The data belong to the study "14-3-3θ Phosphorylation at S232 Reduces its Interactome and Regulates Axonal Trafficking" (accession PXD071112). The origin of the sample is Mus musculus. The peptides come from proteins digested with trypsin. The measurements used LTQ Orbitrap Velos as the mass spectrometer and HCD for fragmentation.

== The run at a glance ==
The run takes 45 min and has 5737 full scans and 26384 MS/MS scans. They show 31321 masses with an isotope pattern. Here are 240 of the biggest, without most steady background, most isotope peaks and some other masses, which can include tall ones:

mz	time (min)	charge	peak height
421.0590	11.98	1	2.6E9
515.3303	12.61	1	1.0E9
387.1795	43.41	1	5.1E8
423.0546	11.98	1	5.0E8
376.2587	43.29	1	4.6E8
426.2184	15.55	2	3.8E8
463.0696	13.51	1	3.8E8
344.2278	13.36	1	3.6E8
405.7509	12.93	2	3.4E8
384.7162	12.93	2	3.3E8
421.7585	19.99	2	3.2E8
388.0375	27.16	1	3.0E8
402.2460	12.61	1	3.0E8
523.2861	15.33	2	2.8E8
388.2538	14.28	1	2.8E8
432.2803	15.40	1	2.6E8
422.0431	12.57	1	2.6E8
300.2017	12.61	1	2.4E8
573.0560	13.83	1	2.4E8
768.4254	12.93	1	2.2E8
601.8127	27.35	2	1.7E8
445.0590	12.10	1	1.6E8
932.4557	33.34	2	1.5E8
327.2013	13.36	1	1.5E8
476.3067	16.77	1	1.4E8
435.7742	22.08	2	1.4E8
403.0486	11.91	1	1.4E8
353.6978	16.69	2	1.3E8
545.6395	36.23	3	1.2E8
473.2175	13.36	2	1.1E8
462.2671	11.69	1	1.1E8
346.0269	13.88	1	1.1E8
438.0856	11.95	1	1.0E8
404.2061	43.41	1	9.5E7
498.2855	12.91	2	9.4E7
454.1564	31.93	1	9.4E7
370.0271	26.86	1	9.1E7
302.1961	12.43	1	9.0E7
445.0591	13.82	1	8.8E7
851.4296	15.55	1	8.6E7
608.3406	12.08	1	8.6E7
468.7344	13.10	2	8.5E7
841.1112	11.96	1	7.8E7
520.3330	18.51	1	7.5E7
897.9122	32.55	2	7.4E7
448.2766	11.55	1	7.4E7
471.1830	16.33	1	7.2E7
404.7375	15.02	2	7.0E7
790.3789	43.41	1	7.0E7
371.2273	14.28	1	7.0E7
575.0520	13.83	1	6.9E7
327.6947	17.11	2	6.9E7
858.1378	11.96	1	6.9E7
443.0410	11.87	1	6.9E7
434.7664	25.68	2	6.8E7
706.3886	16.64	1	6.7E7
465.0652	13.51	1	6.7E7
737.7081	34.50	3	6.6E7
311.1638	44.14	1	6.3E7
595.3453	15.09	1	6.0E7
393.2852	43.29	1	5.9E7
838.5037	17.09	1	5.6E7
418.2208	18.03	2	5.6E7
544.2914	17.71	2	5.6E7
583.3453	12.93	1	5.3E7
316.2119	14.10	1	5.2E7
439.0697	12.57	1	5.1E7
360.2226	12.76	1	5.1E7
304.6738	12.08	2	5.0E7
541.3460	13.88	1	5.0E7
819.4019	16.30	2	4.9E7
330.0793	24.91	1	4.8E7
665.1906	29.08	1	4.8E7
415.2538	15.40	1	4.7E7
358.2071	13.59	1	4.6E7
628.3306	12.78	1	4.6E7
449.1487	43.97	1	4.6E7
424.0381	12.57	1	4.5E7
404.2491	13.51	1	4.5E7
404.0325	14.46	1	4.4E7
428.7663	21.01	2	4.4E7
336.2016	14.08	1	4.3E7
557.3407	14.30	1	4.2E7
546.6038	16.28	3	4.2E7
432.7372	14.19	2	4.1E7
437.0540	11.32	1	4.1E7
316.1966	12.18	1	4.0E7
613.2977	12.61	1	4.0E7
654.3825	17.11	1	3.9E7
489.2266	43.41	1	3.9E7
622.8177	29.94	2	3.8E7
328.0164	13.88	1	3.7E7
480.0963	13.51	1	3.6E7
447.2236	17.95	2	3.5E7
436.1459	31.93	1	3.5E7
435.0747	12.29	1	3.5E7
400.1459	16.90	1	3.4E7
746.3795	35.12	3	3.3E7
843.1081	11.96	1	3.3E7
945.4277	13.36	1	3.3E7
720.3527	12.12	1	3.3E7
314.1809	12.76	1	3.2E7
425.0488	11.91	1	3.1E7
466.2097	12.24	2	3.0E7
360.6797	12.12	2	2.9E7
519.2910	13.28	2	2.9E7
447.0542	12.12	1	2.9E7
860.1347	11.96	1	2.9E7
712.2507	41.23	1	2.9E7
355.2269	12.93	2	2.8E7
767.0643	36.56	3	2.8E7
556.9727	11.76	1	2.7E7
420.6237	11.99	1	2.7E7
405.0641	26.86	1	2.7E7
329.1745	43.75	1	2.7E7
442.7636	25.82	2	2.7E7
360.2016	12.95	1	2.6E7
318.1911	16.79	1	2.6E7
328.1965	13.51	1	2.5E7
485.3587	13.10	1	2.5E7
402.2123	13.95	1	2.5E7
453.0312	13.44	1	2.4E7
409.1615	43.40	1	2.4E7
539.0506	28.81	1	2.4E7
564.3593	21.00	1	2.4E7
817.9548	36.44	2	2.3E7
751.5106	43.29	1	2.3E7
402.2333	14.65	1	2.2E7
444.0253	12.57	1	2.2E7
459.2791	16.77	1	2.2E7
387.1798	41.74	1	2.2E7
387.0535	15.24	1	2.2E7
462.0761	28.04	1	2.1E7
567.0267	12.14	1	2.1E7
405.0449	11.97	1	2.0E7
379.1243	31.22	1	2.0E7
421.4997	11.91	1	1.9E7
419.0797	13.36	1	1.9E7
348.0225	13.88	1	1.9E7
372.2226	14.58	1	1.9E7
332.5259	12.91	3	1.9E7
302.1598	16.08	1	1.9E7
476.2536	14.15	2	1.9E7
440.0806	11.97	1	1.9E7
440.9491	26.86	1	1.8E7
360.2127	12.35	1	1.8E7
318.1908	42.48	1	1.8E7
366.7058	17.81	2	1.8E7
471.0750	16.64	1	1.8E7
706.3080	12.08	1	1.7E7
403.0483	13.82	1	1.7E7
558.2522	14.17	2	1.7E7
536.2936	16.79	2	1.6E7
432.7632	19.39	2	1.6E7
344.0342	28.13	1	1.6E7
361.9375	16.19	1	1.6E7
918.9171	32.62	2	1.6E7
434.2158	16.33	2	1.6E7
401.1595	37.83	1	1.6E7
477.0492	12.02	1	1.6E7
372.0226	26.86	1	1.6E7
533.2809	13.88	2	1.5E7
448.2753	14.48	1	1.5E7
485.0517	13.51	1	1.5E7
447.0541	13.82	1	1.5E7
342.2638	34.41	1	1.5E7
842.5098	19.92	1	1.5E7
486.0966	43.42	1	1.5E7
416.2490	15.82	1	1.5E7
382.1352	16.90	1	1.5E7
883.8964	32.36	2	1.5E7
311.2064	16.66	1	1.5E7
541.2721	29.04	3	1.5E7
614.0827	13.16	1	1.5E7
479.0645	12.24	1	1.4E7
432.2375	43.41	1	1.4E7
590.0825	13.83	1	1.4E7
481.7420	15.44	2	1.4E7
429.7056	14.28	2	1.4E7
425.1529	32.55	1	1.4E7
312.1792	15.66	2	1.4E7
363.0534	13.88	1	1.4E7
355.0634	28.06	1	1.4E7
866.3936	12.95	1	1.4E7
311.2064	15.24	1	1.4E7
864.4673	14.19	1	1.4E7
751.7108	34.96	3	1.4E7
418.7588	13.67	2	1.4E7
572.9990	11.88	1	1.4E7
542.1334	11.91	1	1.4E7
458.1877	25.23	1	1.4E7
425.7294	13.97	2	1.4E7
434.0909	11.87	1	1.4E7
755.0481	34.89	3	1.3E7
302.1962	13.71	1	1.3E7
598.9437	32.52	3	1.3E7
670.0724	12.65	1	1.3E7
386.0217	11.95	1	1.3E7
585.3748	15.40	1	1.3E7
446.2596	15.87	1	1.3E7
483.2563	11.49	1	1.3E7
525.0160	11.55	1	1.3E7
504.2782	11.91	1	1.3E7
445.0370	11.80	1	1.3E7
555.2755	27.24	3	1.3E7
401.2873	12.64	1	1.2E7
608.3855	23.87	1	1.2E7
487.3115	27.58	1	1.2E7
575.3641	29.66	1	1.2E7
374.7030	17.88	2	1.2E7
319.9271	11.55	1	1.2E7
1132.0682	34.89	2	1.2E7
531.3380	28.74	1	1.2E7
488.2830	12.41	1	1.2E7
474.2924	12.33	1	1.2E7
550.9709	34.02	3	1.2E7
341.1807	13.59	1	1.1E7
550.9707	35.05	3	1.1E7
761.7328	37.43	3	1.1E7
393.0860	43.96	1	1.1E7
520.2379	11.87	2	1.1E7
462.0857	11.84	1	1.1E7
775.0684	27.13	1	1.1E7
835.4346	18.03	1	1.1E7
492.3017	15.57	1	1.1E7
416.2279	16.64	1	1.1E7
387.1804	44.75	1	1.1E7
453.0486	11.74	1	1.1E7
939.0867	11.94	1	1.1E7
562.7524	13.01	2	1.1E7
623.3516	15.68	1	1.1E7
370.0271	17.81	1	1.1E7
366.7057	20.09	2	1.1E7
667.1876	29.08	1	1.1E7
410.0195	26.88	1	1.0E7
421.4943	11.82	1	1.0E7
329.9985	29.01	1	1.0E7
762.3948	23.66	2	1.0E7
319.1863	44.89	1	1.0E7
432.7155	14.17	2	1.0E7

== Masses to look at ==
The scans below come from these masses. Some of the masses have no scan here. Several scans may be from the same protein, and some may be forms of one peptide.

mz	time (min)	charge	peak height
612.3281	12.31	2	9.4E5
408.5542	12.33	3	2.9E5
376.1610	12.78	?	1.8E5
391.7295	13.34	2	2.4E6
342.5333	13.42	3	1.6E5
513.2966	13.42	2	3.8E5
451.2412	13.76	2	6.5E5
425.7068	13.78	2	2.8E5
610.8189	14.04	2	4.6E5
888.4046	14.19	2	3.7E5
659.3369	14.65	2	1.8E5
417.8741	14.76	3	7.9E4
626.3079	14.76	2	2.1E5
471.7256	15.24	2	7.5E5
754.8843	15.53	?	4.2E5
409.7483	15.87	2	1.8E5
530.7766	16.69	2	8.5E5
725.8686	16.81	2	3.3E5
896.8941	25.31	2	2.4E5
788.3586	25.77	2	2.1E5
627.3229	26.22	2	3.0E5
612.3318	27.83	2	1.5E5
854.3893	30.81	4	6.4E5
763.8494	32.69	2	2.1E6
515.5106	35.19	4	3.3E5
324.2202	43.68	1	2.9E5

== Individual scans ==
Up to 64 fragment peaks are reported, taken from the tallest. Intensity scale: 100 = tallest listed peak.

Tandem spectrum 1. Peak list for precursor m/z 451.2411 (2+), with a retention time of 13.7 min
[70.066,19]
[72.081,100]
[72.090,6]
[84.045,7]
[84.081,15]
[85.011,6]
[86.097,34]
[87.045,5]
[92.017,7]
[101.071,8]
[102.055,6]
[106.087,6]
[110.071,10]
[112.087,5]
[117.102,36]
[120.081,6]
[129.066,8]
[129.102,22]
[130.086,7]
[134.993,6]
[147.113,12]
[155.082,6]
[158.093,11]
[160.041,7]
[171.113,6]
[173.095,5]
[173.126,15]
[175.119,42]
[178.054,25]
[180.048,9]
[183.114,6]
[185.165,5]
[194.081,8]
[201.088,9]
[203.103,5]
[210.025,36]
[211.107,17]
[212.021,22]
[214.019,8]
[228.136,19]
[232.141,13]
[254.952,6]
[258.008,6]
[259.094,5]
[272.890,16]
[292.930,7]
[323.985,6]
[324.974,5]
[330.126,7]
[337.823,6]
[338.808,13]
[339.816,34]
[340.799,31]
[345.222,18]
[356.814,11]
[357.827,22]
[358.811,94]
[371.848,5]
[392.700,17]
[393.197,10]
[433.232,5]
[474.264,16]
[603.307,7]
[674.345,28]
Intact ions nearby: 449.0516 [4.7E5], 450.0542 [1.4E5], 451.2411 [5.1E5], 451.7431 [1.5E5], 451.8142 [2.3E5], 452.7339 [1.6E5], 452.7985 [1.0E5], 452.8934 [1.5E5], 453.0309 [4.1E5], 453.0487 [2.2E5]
Proposed peptide: VQAEELGR (confidence 99%)
Ion assignments:
72.081: V immonium
84.045: E-H2O immonium
86.097: L/I immonium
101.071: Q immonium
102.055: E immonium
112.087: R-NH3 immonium
158.093: y1-NH3
175.119: y1
211.107: b2-NH3
228.136: b2
232.141: y2
330.126: AEE internal
345.222: y3
392.700: y7-H2O^2
393.197: y7-NH3^2
474.264: y4
603.307: y5
674.345: y6

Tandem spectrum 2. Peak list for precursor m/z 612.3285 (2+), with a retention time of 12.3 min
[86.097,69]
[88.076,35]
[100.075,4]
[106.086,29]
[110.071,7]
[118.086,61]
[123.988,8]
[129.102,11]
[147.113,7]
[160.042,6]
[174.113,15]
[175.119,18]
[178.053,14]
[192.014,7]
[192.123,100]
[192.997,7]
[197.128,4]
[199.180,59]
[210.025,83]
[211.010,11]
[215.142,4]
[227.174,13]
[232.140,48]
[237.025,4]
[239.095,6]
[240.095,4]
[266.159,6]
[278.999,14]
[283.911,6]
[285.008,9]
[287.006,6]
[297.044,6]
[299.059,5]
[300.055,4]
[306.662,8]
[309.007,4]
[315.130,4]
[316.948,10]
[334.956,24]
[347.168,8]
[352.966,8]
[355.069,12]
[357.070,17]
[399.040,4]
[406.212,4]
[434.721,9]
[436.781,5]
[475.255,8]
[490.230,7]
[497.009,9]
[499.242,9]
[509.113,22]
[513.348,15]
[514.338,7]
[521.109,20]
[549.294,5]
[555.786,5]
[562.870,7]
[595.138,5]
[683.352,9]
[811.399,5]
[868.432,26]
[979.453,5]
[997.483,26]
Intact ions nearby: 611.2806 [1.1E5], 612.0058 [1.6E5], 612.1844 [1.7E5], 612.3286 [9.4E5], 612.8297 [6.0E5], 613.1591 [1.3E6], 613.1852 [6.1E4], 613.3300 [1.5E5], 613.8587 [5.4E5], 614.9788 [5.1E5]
Proposed peptide: IIEGGAAHKDGR (confidence 99%)
Ion assignments:
86.097: L/I immonium
110.071: H immonium
175.119: y1
199.180: a2
227.174: b2
232.140: y2
315.130: EGGA internal
347.168: y3
406.212: y8^2
434.721: y9^2
475.255: y4
490.230: y10-H2O^2
499.242: y10^2
555.786: y11^2
683.352: y6
868.432: y9
979.453: y10-H2O
997.483: y10

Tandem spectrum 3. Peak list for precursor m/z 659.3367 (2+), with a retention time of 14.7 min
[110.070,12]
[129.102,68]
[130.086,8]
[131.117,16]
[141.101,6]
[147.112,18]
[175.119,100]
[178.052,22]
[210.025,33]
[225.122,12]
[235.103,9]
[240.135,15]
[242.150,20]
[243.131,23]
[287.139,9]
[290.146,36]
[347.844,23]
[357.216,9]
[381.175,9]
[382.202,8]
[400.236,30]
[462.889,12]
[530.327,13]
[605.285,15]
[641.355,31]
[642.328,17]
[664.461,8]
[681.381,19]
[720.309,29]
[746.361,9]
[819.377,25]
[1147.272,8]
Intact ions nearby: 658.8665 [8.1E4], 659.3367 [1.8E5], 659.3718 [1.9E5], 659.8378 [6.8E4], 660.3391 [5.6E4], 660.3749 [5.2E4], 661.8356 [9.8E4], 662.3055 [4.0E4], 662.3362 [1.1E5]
Proposed peptide: IQEKVDSIDDR (confidence 95%)
Ion assignments:
175.119: y1
225.122: b2-NH3
242.150: b2
290.146: y2
605.285: y5
720.309: y6
819.377: y7

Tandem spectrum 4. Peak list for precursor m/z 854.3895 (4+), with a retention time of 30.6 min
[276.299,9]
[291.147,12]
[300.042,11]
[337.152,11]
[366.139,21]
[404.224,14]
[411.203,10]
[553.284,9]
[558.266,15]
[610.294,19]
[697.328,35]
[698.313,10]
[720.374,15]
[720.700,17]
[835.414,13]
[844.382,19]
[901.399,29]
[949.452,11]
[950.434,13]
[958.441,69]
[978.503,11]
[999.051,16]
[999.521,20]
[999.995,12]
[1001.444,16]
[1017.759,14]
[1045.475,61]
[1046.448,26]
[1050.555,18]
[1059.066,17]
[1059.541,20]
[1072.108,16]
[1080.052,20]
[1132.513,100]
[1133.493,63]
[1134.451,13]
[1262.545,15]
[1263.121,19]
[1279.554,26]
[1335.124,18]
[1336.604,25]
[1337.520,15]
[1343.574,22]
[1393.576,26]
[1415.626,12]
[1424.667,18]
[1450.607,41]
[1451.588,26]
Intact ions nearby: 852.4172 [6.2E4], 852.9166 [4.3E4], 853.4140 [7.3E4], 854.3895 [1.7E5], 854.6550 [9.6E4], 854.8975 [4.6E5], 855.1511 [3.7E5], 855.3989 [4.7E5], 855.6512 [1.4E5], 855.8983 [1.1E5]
Proposed peptide: not identified

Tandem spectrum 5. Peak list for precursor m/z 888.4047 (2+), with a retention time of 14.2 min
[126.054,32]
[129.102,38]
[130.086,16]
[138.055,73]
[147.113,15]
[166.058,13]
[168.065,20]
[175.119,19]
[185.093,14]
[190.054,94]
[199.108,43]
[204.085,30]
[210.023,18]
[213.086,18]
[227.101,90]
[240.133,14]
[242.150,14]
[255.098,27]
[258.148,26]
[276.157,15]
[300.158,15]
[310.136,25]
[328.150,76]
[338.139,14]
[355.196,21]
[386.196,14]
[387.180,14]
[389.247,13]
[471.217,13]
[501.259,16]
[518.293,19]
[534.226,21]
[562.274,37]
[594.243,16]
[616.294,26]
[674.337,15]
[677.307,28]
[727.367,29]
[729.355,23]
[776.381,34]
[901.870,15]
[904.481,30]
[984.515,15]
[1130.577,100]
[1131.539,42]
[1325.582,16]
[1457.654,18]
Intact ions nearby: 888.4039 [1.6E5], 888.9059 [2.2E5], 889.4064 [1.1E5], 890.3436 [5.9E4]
Proposed peptide: [+42.0106]-M[+15.9949]EPETPEKVDSAQEK (confidence 99%)
Ion assignments:
129.102: y1-H2O
130.086: y1-NH3
147.113: y1
190.054: b1
255.098: b2-CH4SO
258.148: y2-H2O
276.157: y2
328.150: PET internal
355.196: PEK internal
386.196: y3-H2O
387.180: y3-NH3
562.274: y5
677.307: y6
729.355: y13^2
776.381: y7
904.481: y8
1130.577: y10

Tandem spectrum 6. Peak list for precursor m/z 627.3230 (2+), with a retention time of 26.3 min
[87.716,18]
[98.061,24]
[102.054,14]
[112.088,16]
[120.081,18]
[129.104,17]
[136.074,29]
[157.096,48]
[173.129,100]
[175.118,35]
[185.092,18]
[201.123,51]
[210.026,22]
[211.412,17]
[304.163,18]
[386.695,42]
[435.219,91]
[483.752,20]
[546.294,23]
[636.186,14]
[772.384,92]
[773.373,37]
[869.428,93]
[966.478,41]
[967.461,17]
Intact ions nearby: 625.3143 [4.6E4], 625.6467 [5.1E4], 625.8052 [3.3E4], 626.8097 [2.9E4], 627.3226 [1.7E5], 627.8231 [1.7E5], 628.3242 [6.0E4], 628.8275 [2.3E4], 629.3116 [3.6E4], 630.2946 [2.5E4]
Proposed peptide: SLSPPPELEER (confidence 99%)
Ion assignments:
102.054: E immonium
112.088: R-NH3 immonium
157.096: SP-CO internal
173.129: a2
175.118: y1
185.092: SP internal
201.123: b2
304.163: y2
386.695: y6^2
435.219: y7^2
483.752: y8^2
546.294: y4
772.384: y6
869.428: y7
966.478: y8

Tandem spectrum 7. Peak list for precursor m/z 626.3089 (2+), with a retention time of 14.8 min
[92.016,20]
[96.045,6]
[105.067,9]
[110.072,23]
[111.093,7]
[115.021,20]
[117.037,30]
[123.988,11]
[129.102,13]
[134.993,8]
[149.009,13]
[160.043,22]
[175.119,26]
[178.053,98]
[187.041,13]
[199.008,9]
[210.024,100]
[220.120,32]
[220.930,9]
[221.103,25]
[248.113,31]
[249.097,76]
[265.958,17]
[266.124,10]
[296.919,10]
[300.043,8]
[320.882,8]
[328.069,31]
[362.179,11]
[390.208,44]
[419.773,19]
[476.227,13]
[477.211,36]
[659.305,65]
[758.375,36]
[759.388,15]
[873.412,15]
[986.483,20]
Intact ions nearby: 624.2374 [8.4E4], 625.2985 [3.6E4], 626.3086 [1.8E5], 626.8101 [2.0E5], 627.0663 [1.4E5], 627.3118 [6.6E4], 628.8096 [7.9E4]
Proposed peptide: QHLDVPGDSQR (confidence 99%)
Ion assignments:
110.072: H immonium
175.119: y1
248.113: b2-H2O
249.097: b2-NH3
266.124: b2
362.179: b3-NH3
390.208: y3
476.227: b4-H2O
477.211: b4-NH3
659.305: y6
758.375: y7
873.412: y8
986.483: y9

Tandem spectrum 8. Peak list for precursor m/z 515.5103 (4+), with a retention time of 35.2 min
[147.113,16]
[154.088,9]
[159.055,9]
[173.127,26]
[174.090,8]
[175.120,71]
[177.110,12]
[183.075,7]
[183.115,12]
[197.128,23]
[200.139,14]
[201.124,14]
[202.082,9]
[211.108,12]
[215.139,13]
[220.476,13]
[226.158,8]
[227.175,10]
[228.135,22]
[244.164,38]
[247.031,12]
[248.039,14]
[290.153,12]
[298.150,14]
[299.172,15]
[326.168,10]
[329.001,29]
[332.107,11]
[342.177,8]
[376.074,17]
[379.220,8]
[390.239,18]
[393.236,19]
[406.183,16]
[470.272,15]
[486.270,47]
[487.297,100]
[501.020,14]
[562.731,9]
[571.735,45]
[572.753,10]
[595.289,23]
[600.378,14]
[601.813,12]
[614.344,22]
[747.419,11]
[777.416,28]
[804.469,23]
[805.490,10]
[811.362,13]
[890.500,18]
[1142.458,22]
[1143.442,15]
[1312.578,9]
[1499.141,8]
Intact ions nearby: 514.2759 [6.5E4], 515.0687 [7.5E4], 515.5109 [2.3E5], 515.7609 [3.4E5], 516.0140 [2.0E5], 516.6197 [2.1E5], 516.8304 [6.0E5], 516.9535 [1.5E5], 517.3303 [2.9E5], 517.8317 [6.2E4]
Proposed peptide: RVHSDSETDDIGFIPSKR (confidence 99%)
Ion assignments:
175.120: y1
298.150: b5^2
332.107: DSE internal
390.239: y3
393.236: b3
406.183: b7^2
470.272: y4-NH3
487.297: y4
562.731: b10-H2O^2
571.735: b10^2
595.289: b5
600.378: y5
804.469: y7
811.362: b7
1142.458: b10
1312.578: b12

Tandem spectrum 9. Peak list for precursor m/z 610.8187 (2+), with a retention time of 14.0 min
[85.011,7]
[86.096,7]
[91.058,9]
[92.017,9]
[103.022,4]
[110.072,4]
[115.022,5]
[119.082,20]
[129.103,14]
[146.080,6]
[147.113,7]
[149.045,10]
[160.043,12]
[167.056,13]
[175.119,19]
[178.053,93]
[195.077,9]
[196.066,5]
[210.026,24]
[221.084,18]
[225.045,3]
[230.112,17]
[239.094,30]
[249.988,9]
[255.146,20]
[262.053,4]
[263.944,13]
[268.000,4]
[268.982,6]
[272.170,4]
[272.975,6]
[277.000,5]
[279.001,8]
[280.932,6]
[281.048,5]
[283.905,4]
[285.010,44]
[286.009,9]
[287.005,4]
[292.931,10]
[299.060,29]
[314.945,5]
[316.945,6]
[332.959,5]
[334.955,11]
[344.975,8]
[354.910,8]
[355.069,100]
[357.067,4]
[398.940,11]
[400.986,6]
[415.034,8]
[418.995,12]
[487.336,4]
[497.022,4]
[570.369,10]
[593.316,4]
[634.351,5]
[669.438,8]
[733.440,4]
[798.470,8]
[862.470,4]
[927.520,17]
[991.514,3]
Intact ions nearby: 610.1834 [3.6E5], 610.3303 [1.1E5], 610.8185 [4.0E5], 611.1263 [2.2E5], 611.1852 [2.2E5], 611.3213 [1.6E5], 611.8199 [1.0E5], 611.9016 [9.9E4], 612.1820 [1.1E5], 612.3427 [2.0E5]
Proposed peptide: TQEEVM[+15.9949]ALKR (confidence 90%)
Ion assignments:
86.096: L/I immonium
175.119: y1
230.112: b2
487.336: y4
570.369: y5-CH4SO
669.438: y6-CH4SO
733.440: y6
862.470: y7
927.520: y8-CH4SO
991.514: y8

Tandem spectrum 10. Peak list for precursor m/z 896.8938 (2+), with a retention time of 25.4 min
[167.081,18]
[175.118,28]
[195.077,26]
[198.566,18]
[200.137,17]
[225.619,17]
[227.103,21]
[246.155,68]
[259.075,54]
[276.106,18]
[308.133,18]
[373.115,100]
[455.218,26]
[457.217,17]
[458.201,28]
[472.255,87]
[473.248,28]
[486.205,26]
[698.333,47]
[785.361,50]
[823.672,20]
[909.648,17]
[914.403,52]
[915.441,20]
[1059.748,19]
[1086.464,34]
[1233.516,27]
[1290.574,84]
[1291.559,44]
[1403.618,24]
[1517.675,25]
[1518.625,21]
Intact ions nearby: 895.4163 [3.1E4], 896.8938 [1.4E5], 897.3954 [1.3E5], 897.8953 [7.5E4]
Proposed peptide: QM[+15.9949]NLGFGDESPEPEAR (confidence 99%)
Ion assignments:
175.118: y1
227.103: PE internal
246.155: y2
259.075: b2-NH3
276.106: b2
373.115: b3-NH3
455.218: y4-NH3
472.255: y4
486.205: b4-NH3
698.333: y6
785.361: y7
914.403: y8
1086.464: y10
1233.516: y11
1290.574: y12
1403.618: y13
1517.675: y14

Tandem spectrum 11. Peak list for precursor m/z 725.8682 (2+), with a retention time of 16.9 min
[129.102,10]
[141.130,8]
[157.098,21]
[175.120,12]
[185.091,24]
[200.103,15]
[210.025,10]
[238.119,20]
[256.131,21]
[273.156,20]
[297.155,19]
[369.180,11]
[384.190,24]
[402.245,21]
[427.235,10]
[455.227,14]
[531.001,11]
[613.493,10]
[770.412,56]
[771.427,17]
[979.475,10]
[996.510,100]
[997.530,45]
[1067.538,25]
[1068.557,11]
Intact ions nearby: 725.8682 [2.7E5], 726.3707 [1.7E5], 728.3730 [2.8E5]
Proposed peptide: SPAQAPEPAAEGLGR (confidence 99%)
Ion assignments:
157.098: a2
175.120: y1
185.091: b2
200.103: AQ internal
238.119: b3-H2O
256.131: b3
297.155: PAQ internal
384.190: b4
402.245: y4
455.227: b5
770.412: y8
979.475: y10-NH3
996.510: y10
1067.538: y11

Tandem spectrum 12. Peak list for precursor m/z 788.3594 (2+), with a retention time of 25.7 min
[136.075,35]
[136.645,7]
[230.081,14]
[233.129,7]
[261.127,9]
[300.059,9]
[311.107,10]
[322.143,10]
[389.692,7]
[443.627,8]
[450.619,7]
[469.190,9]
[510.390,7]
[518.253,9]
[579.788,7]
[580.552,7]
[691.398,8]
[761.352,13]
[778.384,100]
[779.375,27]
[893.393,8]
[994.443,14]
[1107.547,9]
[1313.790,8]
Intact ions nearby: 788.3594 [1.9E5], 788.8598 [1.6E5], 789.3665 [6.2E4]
Proposed peptide: SAYM[+15.9949]LTDPYGSQAR (confidence 90%)
Ion assignments:
136.075: Y immonium
261.127: M[+15.9949]L internal
311.107: YM[+15.9949] internal
322.143: b3
389.692: y7^2
761.352: y7-NH3
778.384: y7
994.443: y9
1107.547: y10

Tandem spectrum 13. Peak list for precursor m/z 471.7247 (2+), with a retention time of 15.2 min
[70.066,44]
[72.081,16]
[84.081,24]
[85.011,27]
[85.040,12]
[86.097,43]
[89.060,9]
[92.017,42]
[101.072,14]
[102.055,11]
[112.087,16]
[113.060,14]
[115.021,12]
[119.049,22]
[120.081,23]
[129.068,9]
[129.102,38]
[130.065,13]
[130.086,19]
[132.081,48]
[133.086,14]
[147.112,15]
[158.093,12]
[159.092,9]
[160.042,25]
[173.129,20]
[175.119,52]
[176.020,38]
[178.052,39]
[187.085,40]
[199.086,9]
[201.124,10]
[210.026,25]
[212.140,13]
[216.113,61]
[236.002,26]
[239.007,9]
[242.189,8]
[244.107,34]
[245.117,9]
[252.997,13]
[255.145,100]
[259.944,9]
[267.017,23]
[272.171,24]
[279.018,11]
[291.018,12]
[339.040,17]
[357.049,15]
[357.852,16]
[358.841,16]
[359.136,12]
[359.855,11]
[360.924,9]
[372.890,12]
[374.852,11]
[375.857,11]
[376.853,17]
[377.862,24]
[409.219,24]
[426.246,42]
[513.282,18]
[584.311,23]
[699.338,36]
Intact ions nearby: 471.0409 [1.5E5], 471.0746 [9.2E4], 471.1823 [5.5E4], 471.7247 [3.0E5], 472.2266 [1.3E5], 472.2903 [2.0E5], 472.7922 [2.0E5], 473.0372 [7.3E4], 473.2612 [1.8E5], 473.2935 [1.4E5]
Proposed peptide: GWDASPGPR (confidence 99%)
Ion assignments:
70.066: P immonium
112.087: R-NH3 immonium
158.093: y1-NH3
159.092: W immonium
175.119: y1
216.113: a2
244.107: b2
255.145: y2-NH3
272.171: y2
359.136: b3
409.219: y4-NH3
426.246: y4
513.282: y5
584.311: y6
699.338: y7

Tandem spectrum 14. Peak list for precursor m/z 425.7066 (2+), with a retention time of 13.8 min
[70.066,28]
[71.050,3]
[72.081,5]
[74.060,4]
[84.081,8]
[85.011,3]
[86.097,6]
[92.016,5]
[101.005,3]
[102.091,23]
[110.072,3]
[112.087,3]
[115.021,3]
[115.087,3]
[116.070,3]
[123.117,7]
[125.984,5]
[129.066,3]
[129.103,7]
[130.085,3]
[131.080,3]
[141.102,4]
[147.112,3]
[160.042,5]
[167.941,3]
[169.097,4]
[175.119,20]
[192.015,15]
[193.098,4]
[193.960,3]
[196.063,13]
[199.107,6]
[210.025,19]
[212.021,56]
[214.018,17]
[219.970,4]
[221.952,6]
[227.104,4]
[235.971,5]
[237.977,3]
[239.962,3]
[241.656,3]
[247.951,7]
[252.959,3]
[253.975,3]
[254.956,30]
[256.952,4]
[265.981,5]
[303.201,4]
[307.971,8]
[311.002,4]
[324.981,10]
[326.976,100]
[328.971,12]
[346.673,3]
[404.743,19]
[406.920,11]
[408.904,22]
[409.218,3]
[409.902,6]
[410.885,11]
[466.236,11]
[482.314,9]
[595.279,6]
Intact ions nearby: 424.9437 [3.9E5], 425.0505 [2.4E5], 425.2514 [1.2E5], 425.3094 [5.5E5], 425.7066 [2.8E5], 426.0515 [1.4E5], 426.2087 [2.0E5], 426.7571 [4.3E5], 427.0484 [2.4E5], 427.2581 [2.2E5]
Proposed peptide: GTPEGFSR (confidence 90%)
Ion assignments:
70.066: P immonium
74.060: T immonium
112.087: R-NH3 immonium
131.080: a2
175.119: y1
346.673: y6^2
409.218: y3
466.236: y4
595.279: y5

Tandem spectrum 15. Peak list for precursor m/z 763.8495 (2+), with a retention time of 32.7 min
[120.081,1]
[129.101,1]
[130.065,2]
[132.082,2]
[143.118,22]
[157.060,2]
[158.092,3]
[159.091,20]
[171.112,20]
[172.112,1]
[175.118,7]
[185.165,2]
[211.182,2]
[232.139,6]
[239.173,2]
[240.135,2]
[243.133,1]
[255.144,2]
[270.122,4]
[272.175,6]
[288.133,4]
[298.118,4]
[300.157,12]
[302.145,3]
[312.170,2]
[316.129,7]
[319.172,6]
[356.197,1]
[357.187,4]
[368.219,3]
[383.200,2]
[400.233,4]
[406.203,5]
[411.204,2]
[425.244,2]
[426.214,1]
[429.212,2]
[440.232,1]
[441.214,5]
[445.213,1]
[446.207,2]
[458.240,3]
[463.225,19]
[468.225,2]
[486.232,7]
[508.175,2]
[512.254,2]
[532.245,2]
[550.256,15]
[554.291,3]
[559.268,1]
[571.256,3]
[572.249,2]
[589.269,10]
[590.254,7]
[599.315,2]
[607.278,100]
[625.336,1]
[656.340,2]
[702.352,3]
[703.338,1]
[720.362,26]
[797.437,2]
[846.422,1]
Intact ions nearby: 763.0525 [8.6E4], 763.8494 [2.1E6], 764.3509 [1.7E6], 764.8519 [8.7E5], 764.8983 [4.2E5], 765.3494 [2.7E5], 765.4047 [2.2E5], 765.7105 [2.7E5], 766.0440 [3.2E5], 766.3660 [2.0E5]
Proposed peptide: EN[+0.9840]GVFEEISNSSGR picked at isotope +1 (confidence 30%) / ENGVFEEISNSSGR picked at isotope +2 (confidence 20%) / something else (confidence 50%)
The extra dalton could be deamidation or an isotope peak.
Ion assignments for the leading candidate:
120.081: F immonium
158.092: y1-NH3
175.118: y1
232.139: y2
243.133: EI internal
302.145: y3-NH3
319.172: y3
406.203: y4
589.269: y6-H2O
590.254: y6-NH3
607.278: y6
702.352: y7-H2O
703.338: y7-NH3
720.362: y7

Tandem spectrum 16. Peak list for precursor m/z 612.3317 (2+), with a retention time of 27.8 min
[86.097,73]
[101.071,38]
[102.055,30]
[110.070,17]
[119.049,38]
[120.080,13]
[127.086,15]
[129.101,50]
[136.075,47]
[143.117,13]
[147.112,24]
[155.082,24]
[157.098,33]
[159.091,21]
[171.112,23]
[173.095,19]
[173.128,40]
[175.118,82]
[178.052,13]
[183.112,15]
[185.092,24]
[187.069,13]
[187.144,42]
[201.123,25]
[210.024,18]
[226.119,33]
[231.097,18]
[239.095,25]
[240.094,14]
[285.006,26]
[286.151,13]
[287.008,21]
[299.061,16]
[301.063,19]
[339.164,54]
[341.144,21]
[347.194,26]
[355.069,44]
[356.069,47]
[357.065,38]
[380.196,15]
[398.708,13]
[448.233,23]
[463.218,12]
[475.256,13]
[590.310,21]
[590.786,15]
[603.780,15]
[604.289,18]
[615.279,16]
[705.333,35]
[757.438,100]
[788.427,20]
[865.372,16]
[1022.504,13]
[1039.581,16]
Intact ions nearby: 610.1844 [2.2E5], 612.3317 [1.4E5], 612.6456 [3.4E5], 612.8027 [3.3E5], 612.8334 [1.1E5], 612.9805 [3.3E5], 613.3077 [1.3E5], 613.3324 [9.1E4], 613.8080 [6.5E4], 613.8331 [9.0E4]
Proposed peptide: SPGPQPVLC[+57.0215]LR (confidence 95%)
Ion assignments:
86.097: L/I immonium
101.071: Q immonium
157.098: a2
175.118: y1
185.092: b2
339.164: b4
448.233: y3
757.438: y6

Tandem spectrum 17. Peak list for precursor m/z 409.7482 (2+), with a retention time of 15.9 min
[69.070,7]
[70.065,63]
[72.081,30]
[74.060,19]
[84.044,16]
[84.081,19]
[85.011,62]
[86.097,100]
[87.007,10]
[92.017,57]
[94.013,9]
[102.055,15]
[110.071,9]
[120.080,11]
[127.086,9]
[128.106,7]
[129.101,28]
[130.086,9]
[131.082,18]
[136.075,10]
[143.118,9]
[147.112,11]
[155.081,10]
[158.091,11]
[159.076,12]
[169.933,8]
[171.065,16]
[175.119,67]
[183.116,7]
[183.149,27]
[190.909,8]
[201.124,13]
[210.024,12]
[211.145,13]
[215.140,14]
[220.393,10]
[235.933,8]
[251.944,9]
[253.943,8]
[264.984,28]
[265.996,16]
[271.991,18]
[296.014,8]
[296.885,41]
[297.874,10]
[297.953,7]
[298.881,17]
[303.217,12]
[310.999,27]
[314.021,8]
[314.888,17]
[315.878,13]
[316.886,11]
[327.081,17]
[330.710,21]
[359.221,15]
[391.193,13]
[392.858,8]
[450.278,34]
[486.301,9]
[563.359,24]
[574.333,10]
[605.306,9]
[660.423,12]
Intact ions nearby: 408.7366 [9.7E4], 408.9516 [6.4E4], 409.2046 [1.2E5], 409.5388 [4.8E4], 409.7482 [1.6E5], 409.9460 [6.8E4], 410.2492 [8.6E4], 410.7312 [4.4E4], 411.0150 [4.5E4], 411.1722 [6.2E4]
Proposed peptide: TGPLFKR (confidence 99%)
Ion assignments:
70.065: P immonium
74.060: a1
84.081: K-NH3 immonium
86.097: L/I immonium
120.080: F immonium
131.082: a2
158.091: y1-NH3
159.076: b2
175.119: y1
303.217: y2
330.710: y5^2
359.221: y6^2
450.278: y3
486.301: PLFK internal
563.359: y4
660.423: y5

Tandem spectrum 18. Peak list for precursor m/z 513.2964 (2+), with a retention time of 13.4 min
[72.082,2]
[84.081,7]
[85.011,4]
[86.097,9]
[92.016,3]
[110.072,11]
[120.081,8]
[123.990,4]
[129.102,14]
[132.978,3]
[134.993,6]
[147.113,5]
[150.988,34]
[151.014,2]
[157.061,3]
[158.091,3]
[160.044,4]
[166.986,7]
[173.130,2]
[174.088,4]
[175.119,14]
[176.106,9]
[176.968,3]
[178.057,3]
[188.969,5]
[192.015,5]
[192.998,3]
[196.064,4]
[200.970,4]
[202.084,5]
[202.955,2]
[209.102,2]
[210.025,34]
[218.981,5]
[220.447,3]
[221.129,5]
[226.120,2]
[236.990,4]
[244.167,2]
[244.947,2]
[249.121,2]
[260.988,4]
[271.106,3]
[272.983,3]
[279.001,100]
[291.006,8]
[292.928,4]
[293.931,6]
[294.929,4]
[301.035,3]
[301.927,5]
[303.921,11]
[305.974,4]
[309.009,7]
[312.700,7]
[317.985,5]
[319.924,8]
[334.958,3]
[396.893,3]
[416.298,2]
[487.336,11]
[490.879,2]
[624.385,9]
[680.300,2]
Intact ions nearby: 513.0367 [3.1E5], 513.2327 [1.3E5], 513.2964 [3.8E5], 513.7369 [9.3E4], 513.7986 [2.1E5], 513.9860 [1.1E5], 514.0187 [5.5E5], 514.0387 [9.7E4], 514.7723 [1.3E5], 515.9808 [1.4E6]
Proposed peptide: NSSLHALKR (confidence 98%)
Ion assignments:
84.081: K-NH3 immonium
86.097: L/I immonium
110.072: H immonium
158.091: y1-NH3
174.088: a2
175.119: y1
202.084: b2
244.167: y4^2
271.106: b3-H2O
312.700: y5^2
416.298: y3
487.336: y4

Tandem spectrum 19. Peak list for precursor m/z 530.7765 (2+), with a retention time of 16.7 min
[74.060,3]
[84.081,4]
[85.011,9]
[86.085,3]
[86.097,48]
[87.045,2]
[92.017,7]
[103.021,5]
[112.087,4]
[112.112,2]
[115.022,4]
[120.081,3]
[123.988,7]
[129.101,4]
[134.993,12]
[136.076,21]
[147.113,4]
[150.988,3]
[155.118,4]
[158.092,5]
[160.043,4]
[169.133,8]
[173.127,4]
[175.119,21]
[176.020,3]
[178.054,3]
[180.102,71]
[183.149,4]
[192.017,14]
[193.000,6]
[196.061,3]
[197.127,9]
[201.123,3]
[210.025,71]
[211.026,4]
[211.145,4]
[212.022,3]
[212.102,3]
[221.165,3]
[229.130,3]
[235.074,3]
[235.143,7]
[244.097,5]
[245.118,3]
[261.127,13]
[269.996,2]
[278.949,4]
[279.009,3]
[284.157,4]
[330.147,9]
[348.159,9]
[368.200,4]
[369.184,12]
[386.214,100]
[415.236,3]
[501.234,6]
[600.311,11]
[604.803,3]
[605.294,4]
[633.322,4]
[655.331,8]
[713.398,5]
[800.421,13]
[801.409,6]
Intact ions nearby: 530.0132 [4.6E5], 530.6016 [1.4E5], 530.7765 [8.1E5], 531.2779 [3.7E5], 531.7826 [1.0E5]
Proposed peptide: IM[+15.9949]SIVDPNR (confidence 99%)
Ion assignments:
86.097: L/I immonium
112.087: R-NH3 immonium
158.092: y1-NH3
175.119: y1
197.127: b2-CH4SO
261.127: b2
330.147: b3-H2O
348.159: b3
369.184: y3-NH3
386.214: y3
600.311: y5
713.398: y6
800.421: y7

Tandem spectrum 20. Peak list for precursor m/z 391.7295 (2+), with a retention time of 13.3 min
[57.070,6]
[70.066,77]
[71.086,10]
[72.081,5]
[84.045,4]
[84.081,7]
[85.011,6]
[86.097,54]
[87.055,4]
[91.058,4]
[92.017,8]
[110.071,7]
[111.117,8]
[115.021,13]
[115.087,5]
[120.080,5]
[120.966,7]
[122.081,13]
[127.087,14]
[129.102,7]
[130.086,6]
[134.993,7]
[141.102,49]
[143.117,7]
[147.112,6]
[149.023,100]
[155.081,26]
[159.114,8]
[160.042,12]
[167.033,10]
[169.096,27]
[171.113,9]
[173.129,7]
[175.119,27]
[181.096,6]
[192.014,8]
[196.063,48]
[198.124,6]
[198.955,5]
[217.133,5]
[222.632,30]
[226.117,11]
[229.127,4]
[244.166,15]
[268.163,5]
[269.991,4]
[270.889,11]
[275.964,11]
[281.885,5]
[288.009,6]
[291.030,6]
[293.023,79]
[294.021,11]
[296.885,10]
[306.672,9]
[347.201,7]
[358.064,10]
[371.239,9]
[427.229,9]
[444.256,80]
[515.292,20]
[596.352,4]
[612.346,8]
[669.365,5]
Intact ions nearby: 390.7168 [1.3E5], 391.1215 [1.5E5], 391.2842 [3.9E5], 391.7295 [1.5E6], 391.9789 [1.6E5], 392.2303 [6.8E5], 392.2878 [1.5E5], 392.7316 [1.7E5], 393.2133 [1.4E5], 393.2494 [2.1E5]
Proposed peptide: LGPAPTAR (confidence 99%)
Ion assignments:
70.066: P immonium
86.097: L/I immonium
143.117: a2
171.113: b2
175.119: y1
222.632: y4^2
226.117: GPA internal
229.127: y2-NH3
268.163: b3
306.672: y6^2
347.201: y3
427.229: y4-NH3
444.256: y4
515.292: y5
612.346: y6
669.365: y7

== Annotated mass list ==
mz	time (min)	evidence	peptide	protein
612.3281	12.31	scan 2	IIEGGAAHKDGR	Dlg4
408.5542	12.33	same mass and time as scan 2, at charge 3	IIEGGAAHKDGR	Dlg4
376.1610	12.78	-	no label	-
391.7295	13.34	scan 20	LGPAPTAR	Hcn2
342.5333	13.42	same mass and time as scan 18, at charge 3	NSSLHALKR	Sorbs2
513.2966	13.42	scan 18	NSSLHALKR	Sorbs2
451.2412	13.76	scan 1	VQAEELGR	Ppip5k1 (or a close relative)
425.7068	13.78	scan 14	GTPEGFSR	Tsc2
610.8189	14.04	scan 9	TQEEVM[+15.9949]ALKR	Erc2
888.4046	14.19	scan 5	[+42.0106]-M[+15.9949]EPETPEKVDSAQEK	Ahi1
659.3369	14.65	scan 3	IQEKVDSIDDR	Sptbn1
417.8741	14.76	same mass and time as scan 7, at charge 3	QHLDVPGDSQR	Sorbs2
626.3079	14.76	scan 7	QHLDVPGDSQR	Sorbs2
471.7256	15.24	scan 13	GWDASPGPR	Prrt3
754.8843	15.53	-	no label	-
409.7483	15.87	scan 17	TGPLFKR	Grin1
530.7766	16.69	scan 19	IM[+15.9949]SIVDPNR	Actn1
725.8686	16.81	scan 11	SPAQAPEPAAEGLGR	Ajm1
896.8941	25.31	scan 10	QM[+15.9949]NLGFGDESPEPEAR	Arhgap23
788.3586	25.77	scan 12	SAYM[+15.9949]LTDPYGSQAR	Prrt3
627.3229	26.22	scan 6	SLSPPPELEER	Tsc2
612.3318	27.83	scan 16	SPGPQPVLC[+57.0215]LR	Arhgef10l
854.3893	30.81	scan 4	no label	-
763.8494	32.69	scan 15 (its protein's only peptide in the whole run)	EN[+0.9840]GVFEEISNSSGR picked at isotope +1 (only a guess)	Nptn, if the peptide is right (rests on one peptide)
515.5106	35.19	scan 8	RVHSDSETDDIGFIPSKR	Dlg4
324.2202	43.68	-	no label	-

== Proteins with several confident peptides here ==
- Scans 2 and 8: 2 peptides of Disks large homolog 4 (Dlg4, Q62108). These scans cover residues 194-205 and 475-492 of its 724 residues.
- Scans 6 and 14: 2 peptides of Tuberin (Tsc2, Q61037). These scans cover residues 538-548 and 752-759 of its 1814 residues.
- Scans 7 and 18: 2 peptides of Sorbin and SH3 domain-containing protein 2 (Sorbs2, Q3UTJ2). These scans cover residues 420-430 and 851-859 of its 1180 residues.
- Scans 12 and 13: 2 peptides of Proline-rich transmembrane protein 3 (Prrt3, Q6PE13). These scans cover residues 508-521 and 620-628 of its 971 residues.